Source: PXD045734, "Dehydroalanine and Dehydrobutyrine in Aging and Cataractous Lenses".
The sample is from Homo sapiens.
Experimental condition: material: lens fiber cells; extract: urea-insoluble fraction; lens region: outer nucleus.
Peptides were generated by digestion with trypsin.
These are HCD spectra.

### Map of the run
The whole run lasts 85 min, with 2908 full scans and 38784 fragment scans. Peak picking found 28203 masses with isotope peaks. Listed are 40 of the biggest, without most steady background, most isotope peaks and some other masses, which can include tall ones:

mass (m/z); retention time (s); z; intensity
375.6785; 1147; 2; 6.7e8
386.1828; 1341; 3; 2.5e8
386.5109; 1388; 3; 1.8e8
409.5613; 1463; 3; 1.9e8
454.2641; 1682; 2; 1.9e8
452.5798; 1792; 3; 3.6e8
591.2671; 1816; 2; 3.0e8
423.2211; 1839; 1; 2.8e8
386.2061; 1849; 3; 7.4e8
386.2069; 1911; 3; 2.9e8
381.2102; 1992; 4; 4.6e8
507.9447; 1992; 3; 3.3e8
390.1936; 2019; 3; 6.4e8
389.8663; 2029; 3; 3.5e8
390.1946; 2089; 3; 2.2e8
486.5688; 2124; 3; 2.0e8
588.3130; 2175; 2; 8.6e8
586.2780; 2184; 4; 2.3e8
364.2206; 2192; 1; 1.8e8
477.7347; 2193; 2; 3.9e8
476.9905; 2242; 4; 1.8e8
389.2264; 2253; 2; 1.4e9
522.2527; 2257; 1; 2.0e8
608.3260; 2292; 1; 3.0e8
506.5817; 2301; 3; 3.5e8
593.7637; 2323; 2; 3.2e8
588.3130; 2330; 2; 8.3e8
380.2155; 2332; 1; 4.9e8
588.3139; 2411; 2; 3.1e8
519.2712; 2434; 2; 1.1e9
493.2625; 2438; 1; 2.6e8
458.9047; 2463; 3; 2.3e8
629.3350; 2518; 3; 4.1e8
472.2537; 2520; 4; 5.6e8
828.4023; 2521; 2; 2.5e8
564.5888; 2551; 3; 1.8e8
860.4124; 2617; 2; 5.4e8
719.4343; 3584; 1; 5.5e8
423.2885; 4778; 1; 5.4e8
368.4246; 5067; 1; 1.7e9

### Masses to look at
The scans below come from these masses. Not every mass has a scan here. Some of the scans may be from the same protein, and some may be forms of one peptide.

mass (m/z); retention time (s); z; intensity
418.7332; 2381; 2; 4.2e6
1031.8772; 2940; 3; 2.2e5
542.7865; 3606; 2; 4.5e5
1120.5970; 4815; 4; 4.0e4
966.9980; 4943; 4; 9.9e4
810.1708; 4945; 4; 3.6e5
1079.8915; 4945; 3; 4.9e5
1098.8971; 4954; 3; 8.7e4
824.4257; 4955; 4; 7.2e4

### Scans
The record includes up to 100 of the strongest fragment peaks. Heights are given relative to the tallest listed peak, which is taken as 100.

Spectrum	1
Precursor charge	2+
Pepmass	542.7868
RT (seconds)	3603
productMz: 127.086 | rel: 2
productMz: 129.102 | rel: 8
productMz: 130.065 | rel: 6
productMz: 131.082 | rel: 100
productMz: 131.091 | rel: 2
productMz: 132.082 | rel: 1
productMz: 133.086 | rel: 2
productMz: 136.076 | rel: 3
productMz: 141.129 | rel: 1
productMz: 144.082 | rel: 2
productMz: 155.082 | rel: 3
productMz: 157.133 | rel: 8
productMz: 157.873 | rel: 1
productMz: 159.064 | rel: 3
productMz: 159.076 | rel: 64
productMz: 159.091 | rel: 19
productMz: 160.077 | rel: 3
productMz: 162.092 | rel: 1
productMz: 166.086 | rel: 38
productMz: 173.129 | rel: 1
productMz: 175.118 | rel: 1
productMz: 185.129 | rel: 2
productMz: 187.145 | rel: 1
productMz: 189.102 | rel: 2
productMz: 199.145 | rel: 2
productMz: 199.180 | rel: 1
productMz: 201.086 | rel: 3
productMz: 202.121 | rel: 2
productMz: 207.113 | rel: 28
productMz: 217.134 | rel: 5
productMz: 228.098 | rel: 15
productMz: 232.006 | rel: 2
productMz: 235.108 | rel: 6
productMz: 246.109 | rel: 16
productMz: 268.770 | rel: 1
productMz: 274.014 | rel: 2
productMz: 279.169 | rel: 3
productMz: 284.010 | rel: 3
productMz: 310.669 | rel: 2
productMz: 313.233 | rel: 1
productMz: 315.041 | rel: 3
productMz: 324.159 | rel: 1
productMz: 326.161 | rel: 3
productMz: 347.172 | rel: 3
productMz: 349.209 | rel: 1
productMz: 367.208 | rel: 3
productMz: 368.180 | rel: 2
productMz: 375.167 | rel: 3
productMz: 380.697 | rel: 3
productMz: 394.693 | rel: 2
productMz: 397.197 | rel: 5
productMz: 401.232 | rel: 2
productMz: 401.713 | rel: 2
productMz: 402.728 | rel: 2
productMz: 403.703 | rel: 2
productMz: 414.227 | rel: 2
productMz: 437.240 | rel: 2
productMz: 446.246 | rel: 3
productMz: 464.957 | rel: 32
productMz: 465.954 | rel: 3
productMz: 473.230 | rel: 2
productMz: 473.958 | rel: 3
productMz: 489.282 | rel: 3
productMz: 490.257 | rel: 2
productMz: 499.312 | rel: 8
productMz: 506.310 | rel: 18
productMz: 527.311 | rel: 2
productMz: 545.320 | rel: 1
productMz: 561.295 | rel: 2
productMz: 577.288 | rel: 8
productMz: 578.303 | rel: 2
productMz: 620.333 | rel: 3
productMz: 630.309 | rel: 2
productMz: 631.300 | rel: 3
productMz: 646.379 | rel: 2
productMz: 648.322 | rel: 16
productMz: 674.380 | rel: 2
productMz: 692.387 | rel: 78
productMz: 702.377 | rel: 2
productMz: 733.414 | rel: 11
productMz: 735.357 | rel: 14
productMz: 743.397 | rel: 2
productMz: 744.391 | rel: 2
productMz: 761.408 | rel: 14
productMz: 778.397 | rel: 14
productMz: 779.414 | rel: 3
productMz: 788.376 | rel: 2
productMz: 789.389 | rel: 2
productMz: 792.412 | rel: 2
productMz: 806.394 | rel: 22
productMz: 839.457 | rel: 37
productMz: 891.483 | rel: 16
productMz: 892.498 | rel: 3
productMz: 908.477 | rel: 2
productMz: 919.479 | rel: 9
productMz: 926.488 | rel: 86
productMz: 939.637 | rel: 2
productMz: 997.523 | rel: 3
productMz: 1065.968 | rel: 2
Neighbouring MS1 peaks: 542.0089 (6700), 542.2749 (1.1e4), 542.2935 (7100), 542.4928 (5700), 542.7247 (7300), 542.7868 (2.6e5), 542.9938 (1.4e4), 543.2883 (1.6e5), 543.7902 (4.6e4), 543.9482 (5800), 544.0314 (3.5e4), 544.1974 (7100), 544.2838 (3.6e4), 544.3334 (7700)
Explained peaks: y1 +F = 166.09, y2 +I = 279.17, y4 +RA = 506.31, y5 +W = 692.39, y6 +F = 839.46, y7 +S = 926.49, y8 +A = 997.52, b2 +SA = 159.08, b3 +S = 246.11, b6 +FWR = 735.36, b6^2+ = 368.18, b7 +A = 806.39, b7^2+ = 403.70, b8 +I = 919.48, y4-NH3 = 489.28, y7-H2O = 908.48, y8-H2O^2+ = 490.26, b3-H2O = 228.10, b4-H2O = 375.17, b7-H2O^2+ = 394.69, a2 = 131.08, a7 = 778.40, a8 = 891.48, internal-AI-CO = 157.13, internal-AI = 185.13, internal-SF-CO = 207.11, internal-SF = 235.11, internal-WRA = 414.23, internal-WRAI = 527.31, internal-FWRA = 561.30, internal-SFWR = 577.29, imm W = 159.09
Possible identities:
1. SASFWRAIF | very strong

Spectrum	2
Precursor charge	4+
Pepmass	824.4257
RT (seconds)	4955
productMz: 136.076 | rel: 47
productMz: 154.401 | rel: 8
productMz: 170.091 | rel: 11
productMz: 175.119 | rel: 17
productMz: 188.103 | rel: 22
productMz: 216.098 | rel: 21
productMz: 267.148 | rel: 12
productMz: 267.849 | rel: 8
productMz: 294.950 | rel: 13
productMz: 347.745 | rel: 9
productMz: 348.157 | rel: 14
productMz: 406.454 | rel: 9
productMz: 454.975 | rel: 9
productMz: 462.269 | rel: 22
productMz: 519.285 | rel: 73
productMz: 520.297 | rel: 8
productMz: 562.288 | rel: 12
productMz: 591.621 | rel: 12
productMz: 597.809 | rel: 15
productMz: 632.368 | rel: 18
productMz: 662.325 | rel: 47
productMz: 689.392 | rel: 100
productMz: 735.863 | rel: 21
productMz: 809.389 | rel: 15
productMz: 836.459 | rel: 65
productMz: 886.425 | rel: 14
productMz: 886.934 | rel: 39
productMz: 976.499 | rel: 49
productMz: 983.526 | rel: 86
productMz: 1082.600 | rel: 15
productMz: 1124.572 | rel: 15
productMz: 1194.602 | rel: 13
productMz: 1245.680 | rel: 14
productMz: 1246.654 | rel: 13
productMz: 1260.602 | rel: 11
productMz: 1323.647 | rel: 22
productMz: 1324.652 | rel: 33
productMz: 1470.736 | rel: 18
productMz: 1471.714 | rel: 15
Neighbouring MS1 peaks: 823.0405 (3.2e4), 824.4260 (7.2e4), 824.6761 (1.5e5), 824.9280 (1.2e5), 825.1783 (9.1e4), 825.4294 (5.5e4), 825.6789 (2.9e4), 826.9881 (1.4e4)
Explained peaks: y1 +R = 175.12, y4 +SSL = 462.27, y5 +G = 519.29, y6 +L = 632.37, y7 +G = 689.39, y8 +F = 836.46, y9 +F = 983.53, y10 +V = 1082.60, y11 +Y = 1245.68, b2 +[+57.0215]-SA = 216.10, b8 = 976.50, b9^2+ +F = 562.29, b10 +A = 1194.60, b10^2+ = 597.81, b11 +E = 1323.65, b11^2+ = 662.33, b12 +F = 1470.74, b12^2+ = 735.86, b13^2+ +F = 809.39, b15-H2O^2+ = 886.43, b15-NH3^2+ = 886.93, a2 = 188.10, internal-FAE = 348.16, imm Y = 136.08, b11 isotope = 1324.65
Possible identities:
1. [+57.0215]-SASFWRAIFAEFFATLFYVFFGLGSSLR | weak

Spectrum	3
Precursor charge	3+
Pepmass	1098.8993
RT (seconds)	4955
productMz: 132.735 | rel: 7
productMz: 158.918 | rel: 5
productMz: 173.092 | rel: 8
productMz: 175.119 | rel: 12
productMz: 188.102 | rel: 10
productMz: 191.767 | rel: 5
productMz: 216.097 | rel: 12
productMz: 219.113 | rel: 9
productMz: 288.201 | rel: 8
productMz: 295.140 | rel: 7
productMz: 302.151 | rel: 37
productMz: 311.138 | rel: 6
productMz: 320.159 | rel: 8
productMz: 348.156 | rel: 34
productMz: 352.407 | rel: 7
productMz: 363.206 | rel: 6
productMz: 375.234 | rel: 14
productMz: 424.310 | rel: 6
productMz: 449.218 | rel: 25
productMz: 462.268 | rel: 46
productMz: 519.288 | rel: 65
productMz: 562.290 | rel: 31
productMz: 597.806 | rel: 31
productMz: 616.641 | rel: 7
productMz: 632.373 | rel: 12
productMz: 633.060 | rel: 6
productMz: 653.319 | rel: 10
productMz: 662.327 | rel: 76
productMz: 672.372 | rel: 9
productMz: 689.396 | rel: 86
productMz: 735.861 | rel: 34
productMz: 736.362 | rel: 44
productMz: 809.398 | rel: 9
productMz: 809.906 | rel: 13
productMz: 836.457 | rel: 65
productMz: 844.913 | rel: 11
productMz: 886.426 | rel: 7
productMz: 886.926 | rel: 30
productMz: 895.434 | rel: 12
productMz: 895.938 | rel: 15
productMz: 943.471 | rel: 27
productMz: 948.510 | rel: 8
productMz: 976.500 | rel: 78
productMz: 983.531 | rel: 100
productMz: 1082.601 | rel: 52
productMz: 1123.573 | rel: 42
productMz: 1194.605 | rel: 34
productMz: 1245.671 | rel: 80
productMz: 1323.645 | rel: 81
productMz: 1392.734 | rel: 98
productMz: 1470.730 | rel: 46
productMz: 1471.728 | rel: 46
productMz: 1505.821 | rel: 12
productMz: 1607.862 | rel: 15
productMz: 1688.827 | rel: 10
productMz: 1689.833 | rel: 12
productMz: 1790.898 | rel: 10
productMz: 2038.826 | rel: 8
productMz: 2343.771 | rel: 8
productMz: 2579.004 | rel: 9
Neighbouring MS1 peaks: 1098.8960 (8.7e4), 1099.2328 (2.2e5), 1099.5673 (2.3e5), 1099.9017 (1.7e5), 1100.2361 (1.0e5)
Explained peaks: y1 +R = 175.12, y2 +L = 288.20, y3 +S = 375.23, y4 +S = 462.27, y5 +G = 519.29, y6 +L = 632.37, y7 +G = 689.40, y8 +F = 836.46, y9 +F = 983.53, y10 +V = 1082.60, y11 +Y = 1245.67, y12 +F = 1392.73, y13 +L = 1505.82, b2 +[+57.0215]-SA = 216.10, b8 = 976.50, b9 +F = 1123.57, b9^2+ = 562.29, b10 +A = 1194.61, b10^2+ = 597.81, b11 +E = 1323.65, b11^2+ = 662.33, b12 +F = 1470.73, b12^2+ = 735.86, b13^2+ +F = 809.40, b14 +A = 1688.83, b14^2+ = 844.91, b15^2+ +T = 895.43, y7-NH3 = 672.37, b11-H2O^2+ = 653.32, b15-H2O^2+ = 886.43, b15-NH3^2+ = 886.93, b16-NH3^2+ = 943.47, a2 = 188.10, a8 = 948.51, internal-AT = 173.09, internal-FA = 219.11, internal-FAT-H2O = 302.15, internal-FY = 311.14, internal-FAT = 320.16, internal-FAE = 348.16, b12^2+ isotope = 736.36, b13^2+ isotope = 809.91, b15^2+ isotope = 895.94, b12 isotope = 1471.73, b14 isotope = 1689.83
Possible identities:
1. [+57.0215]-SASFWRAIFAEFFATLFYVFFGLGSSLR | very weak

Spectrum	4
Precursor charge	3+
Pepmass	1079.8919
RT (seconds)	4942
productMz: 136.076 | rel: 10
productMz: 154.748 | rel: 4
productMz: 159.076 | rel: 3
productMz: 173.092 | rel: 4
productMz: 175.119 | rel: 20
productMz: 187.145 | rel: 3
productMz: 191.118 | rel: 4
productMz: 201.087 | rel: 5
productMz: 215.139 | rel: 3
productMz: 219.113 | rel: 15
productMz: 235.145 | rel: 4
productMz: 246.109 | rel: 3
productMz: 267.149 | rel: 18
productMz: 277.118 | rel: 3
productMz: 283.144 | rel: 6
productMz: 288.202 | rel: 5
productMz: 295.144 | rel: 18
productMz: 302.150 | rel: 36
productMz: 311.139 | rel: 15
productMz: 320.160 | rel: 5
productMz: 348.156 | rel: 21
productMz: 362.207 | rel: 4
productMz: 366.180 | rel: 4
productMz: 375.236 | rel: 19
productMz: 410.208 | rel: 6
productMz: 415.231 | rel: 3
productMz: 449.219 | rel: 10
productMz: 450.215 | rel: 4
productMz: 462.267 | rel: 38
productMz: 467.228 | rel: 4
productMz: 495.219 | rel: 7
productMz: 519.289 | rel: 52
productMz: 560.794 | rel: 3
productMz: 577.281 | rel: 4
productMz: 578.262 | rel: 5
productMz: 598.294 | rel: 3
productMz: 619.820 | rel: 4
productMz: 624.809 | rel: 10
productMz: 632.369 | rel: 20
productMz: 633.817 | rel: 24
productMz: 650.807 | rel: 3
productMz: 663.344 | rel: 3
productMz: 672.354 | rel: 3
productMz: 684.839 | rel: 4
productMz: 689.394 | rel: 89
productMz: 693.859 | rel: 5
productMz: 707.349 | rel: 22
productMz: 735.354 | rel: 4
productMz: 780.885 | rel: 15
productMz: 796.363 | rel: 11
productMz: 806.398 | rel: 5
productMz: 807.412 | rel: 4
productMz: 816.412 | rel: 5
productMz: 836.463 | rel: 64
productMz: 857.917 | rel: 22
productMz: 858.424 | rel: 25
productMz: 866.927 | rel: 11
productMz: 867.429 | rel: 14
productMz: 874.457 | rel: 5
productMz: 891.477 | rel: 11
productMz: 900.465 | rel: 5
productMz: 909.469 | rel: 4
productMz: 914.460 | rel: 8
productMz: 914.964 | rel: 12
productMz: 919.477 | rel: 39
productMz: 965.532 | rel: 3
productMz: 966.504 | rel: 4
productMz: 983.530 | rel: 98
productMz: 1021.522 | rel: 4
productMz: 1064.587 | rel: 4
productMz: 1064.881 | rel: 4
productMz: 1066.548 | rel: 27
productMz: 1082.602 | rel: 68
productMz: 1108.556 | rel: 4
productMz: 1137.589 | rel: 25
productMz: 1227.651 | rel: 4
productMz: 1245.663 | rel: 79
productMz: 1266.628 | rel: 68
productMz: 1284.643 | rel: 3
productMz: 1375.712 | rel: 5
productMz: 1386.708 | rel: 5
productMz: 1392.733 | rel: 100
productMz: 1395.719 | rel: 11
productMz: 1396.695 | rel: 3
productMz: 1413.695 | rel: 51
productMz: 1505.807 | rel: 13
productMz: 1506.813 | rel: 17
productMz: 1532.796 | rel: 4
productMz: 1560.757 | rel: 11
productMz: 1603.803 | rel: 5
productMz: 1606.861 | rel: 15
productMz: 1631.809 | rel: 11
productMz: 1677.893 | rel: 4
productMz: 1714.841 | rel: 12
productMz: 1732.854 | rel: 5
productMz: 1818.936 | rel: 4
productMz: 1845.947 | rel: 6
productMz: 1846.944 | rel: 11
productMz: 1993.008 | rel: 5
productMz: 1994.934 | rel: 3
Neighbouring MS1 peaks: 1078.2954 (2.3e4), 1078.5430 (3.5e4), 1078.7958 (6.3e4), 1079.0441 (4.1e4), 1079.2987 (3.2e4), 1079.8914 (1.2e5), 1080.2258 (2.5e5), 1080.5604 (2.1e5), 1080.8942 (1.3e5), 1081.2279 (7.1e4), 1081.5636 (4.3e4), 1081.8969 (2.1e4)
Against scan 1, the neutral mass is about 2153.09 Da heavier. Shared peaks include scan 1's b2, b3, b6, b7 and b8.
Explained peaks: y1 +R = 175.12, y2 +L = 288.20, y3 +S = 375.24, y4 +S = 462.27, y5 +G = 519.29, y6 +L = 632.37, y7 +G = 689.39, y8 +F = 836.46, y9 +F = 983.53, y10 +V = 1082.60, y11 +Y = 1245.66, y12 +F = 1392.73, y13 +L = 1505.81, y14 +T = 1606.86, y15 +A = 1677.89, b2 +SA = 159.08, b3 +S = 246.11, b6 +FWR = 735.35, b7 +A = 806.40, b8 +I = 919.48, b9 +F = 1066.55, b10 +A = 1137.59, b11 +E = 1266.63, b11^2+ = 633.82, b12 +F = 1413.70, b12^2+ = 707.35, b13 +F = 1560.76, b13^2+ = 780.89, b14 +A = 1631.81, b14^2+ = 816.41, b15 +T = 1732.85, b15^2+ = 866.93, b16 +L = 1845.95, b17 +F = 1993.01, y9-NH3 = 966.50, y10-H2O = 1064.59, y11-H2O = 1227.65, y12-NH3 = 1375.71, b11-H2O^2+ = 624.81, b15-H2O = 1714.84, b15-H2O^2+ = 857.92, b15-NH3^2+ = 858.42, b16-H2O^2+ = 914.46, b16-NH3^2+ = 914.96, a14 = 1603.80, internal-AT = 173.09, internal-TL-CO = 187.15, internal-FA-CO = 191.12, internal-AE = 201.09, internal-TL = 215.14, internal-FA = 219.11, internal-FF-CO = 267.15, internal-EF = 277.12, internal-FY-CO = 283.14, internal-FF = 295.14, internal-FAT-H2O = 302.15, internal-FY = 311.14, internal-FAT = 320.16, internal-FAE = 348.16, internal-TLF = 362.21, internal-FFA = 366.18, internal-FYV = 410.21, internal-FFAT = 467.23, imm Y = 136.08, b15^2+ isotope = 867.43, y13 isotope = 1506.81, b16 isotope = 1846.94
Possible identities:
1. SASFWRAIFAEFFATLFYVFFGLGSSLR | very strong

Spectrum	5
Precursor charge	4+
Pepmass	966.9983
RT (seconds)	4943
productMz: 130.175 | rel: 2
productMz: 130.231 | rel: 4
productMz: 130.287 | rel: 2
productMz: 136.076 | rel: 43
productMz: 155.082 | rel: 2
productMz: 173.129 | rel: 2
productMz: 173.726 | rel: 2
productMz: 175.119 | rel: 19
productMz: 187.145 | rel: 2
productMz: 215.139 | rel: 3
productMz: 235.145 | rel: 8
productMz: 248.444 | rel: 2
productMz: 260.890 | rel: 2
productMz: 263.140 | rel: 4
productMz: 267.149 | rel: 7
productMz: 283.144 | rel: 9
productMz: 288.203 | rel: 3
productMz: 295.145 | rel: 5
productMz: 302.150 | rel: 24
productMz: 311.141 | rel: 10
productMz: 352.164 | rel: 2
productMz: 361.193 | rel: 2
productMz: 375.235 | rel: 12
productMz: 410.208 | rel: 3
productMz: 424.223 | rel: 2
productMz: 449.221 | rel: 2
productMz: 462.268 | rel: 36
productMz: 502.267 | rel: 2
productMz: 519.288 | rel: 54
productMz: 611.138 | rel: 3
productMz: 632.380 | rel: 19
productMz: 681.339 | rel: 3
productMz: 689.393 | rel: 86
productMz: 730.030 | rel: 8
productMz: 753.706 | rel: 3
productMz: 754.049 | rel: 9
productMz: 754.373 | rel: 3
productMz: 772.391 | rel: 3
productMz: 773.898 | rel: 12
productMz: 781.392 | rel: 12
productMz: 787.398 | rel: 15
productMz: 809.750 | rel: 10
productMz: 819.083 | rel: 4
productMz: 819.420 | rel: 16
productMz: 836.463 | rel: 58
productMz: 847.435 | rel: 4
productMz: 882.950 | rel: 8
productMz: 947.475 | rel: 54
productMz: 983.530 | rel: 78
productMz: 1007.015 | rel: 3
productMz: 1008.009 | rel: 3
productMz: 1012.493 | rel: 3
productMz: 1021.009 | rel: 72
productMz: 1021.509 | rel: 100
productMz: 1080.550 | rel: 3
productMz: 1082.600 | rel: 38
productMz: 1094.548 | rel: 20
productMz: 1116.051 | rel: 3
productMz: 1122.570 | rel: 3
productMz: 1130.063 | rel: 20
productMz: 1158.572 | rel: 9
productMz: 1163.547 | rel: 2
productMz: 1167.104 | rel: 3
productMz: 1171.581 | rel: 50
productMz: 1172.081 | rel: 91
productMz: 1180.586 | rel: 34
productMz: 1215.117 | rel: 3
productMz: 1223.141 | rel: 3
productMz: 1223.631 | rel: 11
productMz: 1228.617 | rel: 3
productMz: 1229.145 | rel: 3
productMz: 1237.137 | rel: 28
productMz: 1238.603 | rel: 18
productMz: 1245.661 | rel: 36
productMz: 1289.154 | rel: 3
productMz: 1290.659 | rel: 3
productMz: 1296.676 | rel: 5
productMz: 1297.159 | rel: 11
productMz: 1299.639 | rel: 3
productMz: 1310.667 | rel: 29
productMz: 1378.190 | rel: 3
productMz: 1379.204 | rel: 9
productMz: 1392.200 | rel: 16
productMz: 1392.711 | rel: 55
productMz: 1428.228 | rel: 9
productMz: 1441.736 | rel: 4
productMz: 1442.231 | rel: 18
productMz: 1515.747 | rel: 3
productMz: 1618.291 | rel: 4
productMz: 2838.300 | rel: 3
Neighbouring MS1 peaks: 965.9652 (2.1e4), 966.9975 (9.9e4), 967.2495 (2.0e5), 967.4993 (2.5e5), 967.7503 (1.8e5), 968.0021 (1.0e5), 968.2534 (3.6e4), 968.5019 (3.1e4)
Explained peaks: y1 +R = 175.12, y2 +L = 288.20, y3 +S = 375.24, y4 +S = 462.27, y5 +G = 519.29, y6 +L = 632.38, y7 +G = 689.39, y8 +F = 836.46, y9 +F = 983.53, y10 +V = 1082.60, y11 +Y = 1245.66, b12^2+ = 773.90, b13^2+ +F = 847.44, b14^2+ +A = 882.95, b15^2+ +E = 947.48, b16^2+ +F = 1021.01, b17^2+ +F = 1094.55, b17^3+ = 730.03, b18^2+ +A = 1130.06, b18^3+ = 753.71, b19^2+ +T = 1180.59, b19^3+ = 787.40, b20^2+ +L = 1237.14, b21^2+ +F = 1310.67, b22^2+ +Y = 1392.20, b23^2+ +V = 1441.74, y5-NH3 = 502.27, b16-NH3^2+ = 1012.49, b19-H2O^2+ = 1171.58, b19-NH3^2+ = 1172.08, internal-TL-CO = 187.15, internal-TL = 215.14, internal-YV-CO = 235.15, internal-YV = 263.14, internal-FF-CO = 267.15, internal-FY-CO = 283.14, internal-FF = 295.15, internal-FY = 311.14, internal-FFG = 352.16, internal-FYV = 410.21, internal-LFY = 424.22, imm Y = 136.08, b16^2+ isotope = 1021.51
Possible identities:
1. [+43.0058]-WELRSASFWRAIFAEFFATLFYVFFGLGSSLR | very weak

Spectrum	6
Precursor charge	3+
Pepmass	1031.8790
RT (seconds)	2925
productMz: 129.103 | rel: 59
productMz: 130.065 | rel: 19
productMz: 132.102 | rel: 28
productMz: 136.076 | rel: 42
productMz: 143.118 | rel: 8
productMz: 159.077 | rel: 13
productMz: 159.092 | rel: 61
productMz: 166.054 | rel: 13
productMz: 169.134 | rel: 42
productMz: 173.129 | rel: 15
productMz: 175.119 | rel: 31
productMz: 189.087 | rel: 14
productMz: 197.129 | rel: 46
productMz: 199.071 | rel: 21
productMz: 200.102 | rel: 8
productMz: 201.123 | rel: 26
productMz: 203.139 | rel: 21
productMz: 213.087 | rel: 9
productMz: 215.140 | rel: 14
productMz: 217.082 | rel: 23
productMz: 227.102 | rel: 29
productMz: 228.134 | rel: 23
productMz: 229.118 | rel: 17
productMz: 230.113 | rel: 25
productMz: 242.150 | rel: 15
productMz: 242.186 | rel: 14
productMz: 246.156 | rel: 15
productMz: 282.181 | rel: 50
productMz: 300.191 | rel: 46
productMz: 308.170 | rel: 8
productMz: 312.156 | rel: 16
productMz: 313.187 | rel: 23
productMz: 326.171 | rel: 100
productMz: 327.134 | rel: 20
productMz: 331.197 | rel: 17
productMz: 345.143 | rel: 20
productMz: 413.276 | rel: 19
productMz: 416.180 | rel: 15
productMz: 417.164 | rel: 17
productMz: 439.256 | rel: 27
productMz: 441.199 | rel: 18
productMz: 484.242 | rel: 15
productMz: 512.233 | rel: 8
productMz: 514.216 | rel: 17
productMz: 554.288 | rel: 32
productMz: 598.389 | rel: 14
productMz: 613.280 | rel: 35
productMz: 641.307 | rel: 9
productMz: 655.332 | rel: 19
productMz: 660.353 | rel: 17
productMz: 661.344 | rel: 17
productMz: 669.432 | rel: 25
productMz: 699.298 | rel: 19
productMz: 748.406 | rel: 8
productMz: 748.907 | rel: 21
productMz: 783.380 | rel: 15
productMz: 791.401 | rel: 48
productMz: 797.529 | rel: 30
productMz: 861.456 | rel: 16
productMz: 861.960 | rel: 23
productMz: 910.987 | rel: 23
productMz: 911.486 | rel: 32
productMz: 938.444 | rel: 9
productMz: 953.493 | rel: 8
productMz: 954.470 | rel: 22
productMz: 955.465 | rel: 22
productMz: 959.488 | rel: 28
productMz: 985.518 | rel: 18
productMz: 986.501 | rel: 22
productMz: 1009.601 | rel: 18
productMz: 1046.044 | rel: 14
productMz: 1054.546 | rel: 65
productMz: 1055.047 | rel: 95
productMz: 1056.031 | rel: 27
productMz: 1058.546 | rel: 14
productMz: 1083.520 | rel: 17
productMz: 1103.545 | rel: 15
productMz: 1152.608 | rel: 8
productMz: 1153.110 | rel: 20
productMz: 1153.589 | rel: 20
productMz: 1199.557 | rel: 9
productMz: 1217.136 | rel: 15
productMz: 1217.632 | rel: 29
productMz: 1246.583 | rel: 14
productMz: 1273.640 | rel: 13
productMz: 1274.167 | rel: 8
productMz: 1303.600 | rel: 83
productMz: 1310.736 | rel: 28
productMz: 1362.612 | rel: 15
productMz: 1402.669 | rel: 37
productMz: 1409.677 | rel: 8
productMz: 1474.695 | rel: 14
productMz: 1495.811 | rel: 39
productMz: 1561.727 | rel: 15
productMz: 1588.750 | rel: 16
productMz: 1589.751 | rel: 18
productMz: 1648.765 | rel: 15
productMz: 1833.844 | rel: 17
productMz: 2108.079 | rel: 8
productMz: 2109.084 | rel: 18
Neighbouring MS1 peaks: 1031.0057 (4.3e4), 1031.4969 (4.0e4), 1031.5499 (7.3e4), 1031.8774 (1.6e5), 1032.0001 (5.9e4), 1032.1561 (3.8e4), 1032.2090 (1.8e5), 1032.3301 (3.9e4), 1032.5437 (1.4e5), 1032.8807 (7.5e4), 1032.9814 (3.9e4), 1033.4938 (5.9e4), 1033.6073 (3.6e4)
Explained peaks: y1 +L = 132.10, y2 +A = 203.14, y3 +Q = 331.20, b2 +LS = 201.12, b3 +V = 300.19, b4 +L = 413.28, b6 +KG = 598.39, b7 +A = 669.43, b8 +K = 797.53, b10 +PD = 1009.60, b13 +VSN[+0.9840] = 1310.74, b15 +GQ = 1495.81, b15^2+ = 748.41, b17^2+ +PE = 861.46, b18^2+ +V = 910.99, b21 +TGE = 2108.08, b21^2+ = 1054.55, b23^2+ +PV = 1152.61, b24^2+ +E = 1217.14, y3-H2O = 313.19, y11-NH3 = 1153.59, b3-H2O = 282.18, b21-NH3^2+ = 1046.04, a2 = 173.13, internal-PDV = 312.16, internal-PEV = 326.17, internal-DVSN[+0.9840] = 417.16, internal-PVEL = 439.26, internal-PEVTG = 484.24, internal-PDVSN[+0.9840] = 514.22, internal-PEVTGE = 613.28, b15^2+ isotope = 748.91, b17^2+ isotope = 861.96, b18^2+ isotope = 911.49, b21^2+ isotope = 1055.05, b23^2+ isotope = 1153.11, b24^2+ isotope = 1217.63, b21 isotope = 2109.08
Possible identities:
1. LSVLKGAKPDVSN[+0.9840]GQPEVTGEPVELNTQAL at M+2 | strong

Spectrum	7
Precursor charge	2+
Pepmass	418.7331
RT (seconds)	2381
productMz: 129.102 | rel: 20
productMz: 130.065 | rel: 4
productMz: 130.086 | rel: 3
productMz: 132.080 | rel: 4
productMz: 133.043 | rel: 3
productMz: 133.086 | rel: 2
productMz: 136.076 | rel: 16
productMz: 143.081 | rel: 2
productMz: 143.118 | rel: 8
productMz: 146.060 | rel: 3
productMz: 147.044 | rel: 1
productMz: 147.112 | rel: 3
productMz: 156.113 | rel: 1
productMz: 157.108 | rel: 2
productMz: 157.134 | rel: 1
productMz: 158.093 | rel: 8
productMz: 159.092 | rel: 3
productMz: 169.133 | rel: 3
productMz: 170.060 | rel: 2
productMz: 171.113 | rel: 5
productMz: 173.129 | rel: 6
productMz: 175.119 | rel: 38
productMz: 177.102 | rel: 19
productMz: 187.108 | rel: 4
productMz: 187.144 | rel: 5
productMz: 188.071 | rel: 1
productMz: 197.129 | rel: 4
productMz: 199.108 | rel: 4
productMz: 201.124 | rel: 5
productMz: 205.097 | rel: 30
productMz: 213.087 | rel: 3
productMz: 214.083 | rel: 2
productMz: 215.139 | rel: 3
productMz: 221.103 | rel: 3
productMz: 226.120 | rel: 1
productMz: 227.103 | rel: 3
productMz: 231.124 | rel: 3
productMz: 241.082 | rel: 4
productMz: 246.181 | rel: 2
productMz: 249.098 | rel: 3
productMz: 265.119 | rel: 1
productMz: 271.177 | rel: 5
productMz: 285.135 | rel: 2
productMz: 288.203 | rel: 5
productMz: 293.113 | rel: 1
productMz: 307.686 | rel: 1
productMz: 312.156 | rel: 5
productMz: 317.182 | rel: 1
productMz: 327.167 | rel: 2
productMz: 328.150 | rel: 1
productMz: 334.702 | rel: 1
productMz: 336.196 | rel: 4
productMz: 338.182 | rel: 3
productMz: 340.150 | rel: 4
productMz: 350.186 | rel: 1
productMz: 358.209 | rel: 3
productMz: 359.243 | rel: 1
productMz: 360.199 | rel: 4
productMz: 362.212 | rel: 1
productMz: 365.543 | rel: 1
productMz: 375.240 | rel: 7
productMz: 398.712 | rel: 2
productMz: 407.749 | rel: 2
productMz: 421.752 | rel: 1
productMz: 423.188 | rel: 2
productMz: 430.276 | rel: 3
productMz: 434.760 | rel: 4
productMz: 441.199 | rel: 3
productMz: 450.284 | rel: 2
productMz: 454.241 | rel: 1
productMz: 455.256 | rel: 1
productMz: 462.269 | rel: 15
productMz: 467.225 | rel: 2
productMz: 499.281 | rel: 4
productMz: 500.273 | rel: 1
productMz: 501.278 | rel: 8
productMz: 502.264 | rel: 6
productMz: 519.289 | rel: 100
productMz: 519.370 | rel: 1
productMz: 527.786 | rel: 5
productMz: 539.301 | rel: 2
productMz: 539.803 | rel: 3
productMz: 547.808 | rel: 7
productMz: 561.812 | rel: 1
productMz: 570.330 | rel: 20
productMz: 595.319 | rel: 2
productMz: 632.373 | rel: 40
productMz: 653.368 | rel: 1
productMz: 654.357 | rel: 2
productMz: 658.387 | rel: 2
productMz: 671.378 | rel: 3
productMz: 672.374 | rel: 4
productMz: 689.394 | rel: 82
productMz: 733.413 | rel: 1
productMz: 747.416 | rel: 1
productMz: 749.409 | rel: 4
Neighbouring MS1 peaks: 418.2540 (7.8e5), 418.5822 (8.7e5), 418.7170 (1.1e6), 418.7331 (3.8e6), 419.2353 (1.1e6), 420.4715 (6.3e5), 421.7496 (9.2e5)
Against scan 4, the neutral mass is about 2401.20 Da lighter. Recurring here: scan 4's y1, y2, y3, y4, y5, y6 and y7.
Explained peaks: y1 +R = 175.12, y2 +L = 288.20, y3 +S = 375.24, y4 +S = 462.27, y5 +G = 519.29, y6 +L = 632.37, y7 +G = 689.39, b2 +FG = 205.10, y1-H2O = 157.11, y1-NH3 = 158.09, y2-NH3 = 271.18, y3-NH3 = 358.21, y5-H2O = 501.28, y5-NH3 = 502.26, y6-H2O^2+ = 307.69, y7-H2O = 671.38, y7-NH3 = 672.37, y7-H2O^2+ = 336.20, a2 = 177.10, internal-GL-CO = 143.12, internal-GL = 171.11, internal-SL-CO = 173.13, internal-SL = 201.12
Possible identities:
1. FGLGSSLR | very strong

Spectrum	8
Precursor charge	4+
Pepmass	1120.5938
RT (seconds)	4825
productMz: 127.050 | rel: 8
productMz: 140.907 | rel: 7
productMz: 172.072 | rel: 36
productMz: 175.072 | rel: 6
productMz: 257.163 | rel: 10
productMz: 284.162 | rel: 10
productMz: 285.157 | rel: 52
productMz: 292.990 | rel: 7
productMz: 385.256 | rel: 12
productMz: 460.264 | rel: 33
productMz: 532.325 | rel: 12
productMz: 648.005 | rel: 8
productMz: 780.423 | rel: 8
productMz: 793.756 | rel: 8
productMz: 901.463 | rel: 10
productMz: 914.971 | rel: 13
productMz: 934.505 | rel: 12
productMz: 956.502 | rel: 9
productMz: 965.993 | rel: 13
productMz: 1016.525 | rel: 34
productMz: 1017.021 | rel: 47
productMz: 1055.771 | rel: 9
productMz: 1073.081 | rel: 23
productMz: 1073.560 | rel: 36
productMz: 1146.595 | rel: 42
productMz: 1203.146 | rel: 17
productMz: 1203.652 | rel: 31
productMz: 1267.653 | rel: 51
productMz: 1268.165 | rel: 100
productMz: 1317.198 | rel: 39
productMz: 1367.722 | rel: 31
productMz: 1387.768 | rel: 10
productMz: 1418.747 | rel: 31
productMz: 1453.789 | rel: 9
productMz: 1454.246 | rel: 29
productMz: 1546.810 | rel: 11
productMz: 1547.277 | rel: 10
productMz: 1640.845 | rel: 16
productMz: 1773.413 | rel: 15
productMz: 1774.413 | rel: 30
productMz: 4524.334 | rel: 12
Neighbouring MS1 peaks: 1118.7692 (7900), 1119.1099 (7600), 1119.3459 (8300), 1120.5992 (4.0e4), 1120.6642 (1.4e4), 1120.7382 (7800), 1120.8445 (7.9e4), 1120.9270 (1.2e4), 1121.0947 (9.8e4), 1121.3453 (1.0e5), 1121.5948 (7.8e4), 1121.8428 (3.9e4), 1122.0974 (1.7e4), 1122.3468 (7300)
Explained peaks: y3 +ERR = 460.26, y15^2+ = 965.99, y16^2+ +T = 1016.53, y17^2+ +L = 1073.08, y18^2+ +F = 1146.60, y19^2+ +I = 1203.15, y20^2+ +E = 1267.65, y21^2+ +V = 1317.20, y22^2+ +T = 1367.72, y26^2+ = 1546.81, y31^2+ = 1773.41, b2 +GN = 172.07, b3 +L = 285.16, b9 = 934.51, b14 = 1387.77, b8-NH3 = 780.42, b19-H2O^2+ = 914.97, a3 = 257.16, y16^2+ isotope = 1017.02, y19^2+ isotope = 1203.65, y20^2+ isotope = 1268.17
Possible identities:
1. GNLALNTLHPAVSVGQ[+0.9840]ATTVEIFLTLQFVLC[+57.0215]IFATYDERR | weak
2. GNLALNTLHPAVSVGQATTVEIFLTLQFVLC[+57.0215]IFATYDERR at M+1 | very weak
The extra dalton could be deamidation or an isotope peak.

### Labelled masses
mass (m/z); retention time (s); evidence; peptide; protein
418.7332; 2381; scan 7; FGLGSSLR; MIP
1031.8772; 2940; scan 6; LSVLKGAKPDVSN[+0.9840]GQPEVTGEPVELNTQAL at M+2; MIP
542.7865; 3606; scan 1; SASFWRAIF; MIP
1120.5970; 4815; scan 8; GNLALNTLHPAVSVGQ[+0.9840]ATTVEIFLTLQFVLC[+57.0215]IFATYDERR (uncertain); MIP
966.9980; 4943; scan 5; [+43.0058]-WELRSASFWRAIFAEFFATLFYVFFGLGSSLR (only a guess); MIP, if the peptide is right
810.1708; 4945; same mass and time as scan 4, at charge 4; SASFWRAIFAEFFATLFYVFFGLGSSLR; MIP
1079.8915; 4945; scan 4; SASFWRAIFAEFFATLFYVFFGLGSSLR; MIP
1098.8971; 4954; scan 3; [+57.0215]-SASFWRAIFAEFFATLFYVFFGLGSSLR (only a guess); MIP, if the peptide is right
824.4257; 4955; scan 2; [+57.0215]-SASFWRAIFAEFFATLFYVFFGLGSSLR (only a guess); MIP, if the peptide is right

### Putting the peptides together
- Scans 1, 4, 6, 7 and 8: 5 peptides of Lens fiber major intrinsic protein (MIP, P30301). These scans cover residues 6-33, 114-153 and 234-263 of its 263 residues. Scans 2, 3 and 5 may belong here too.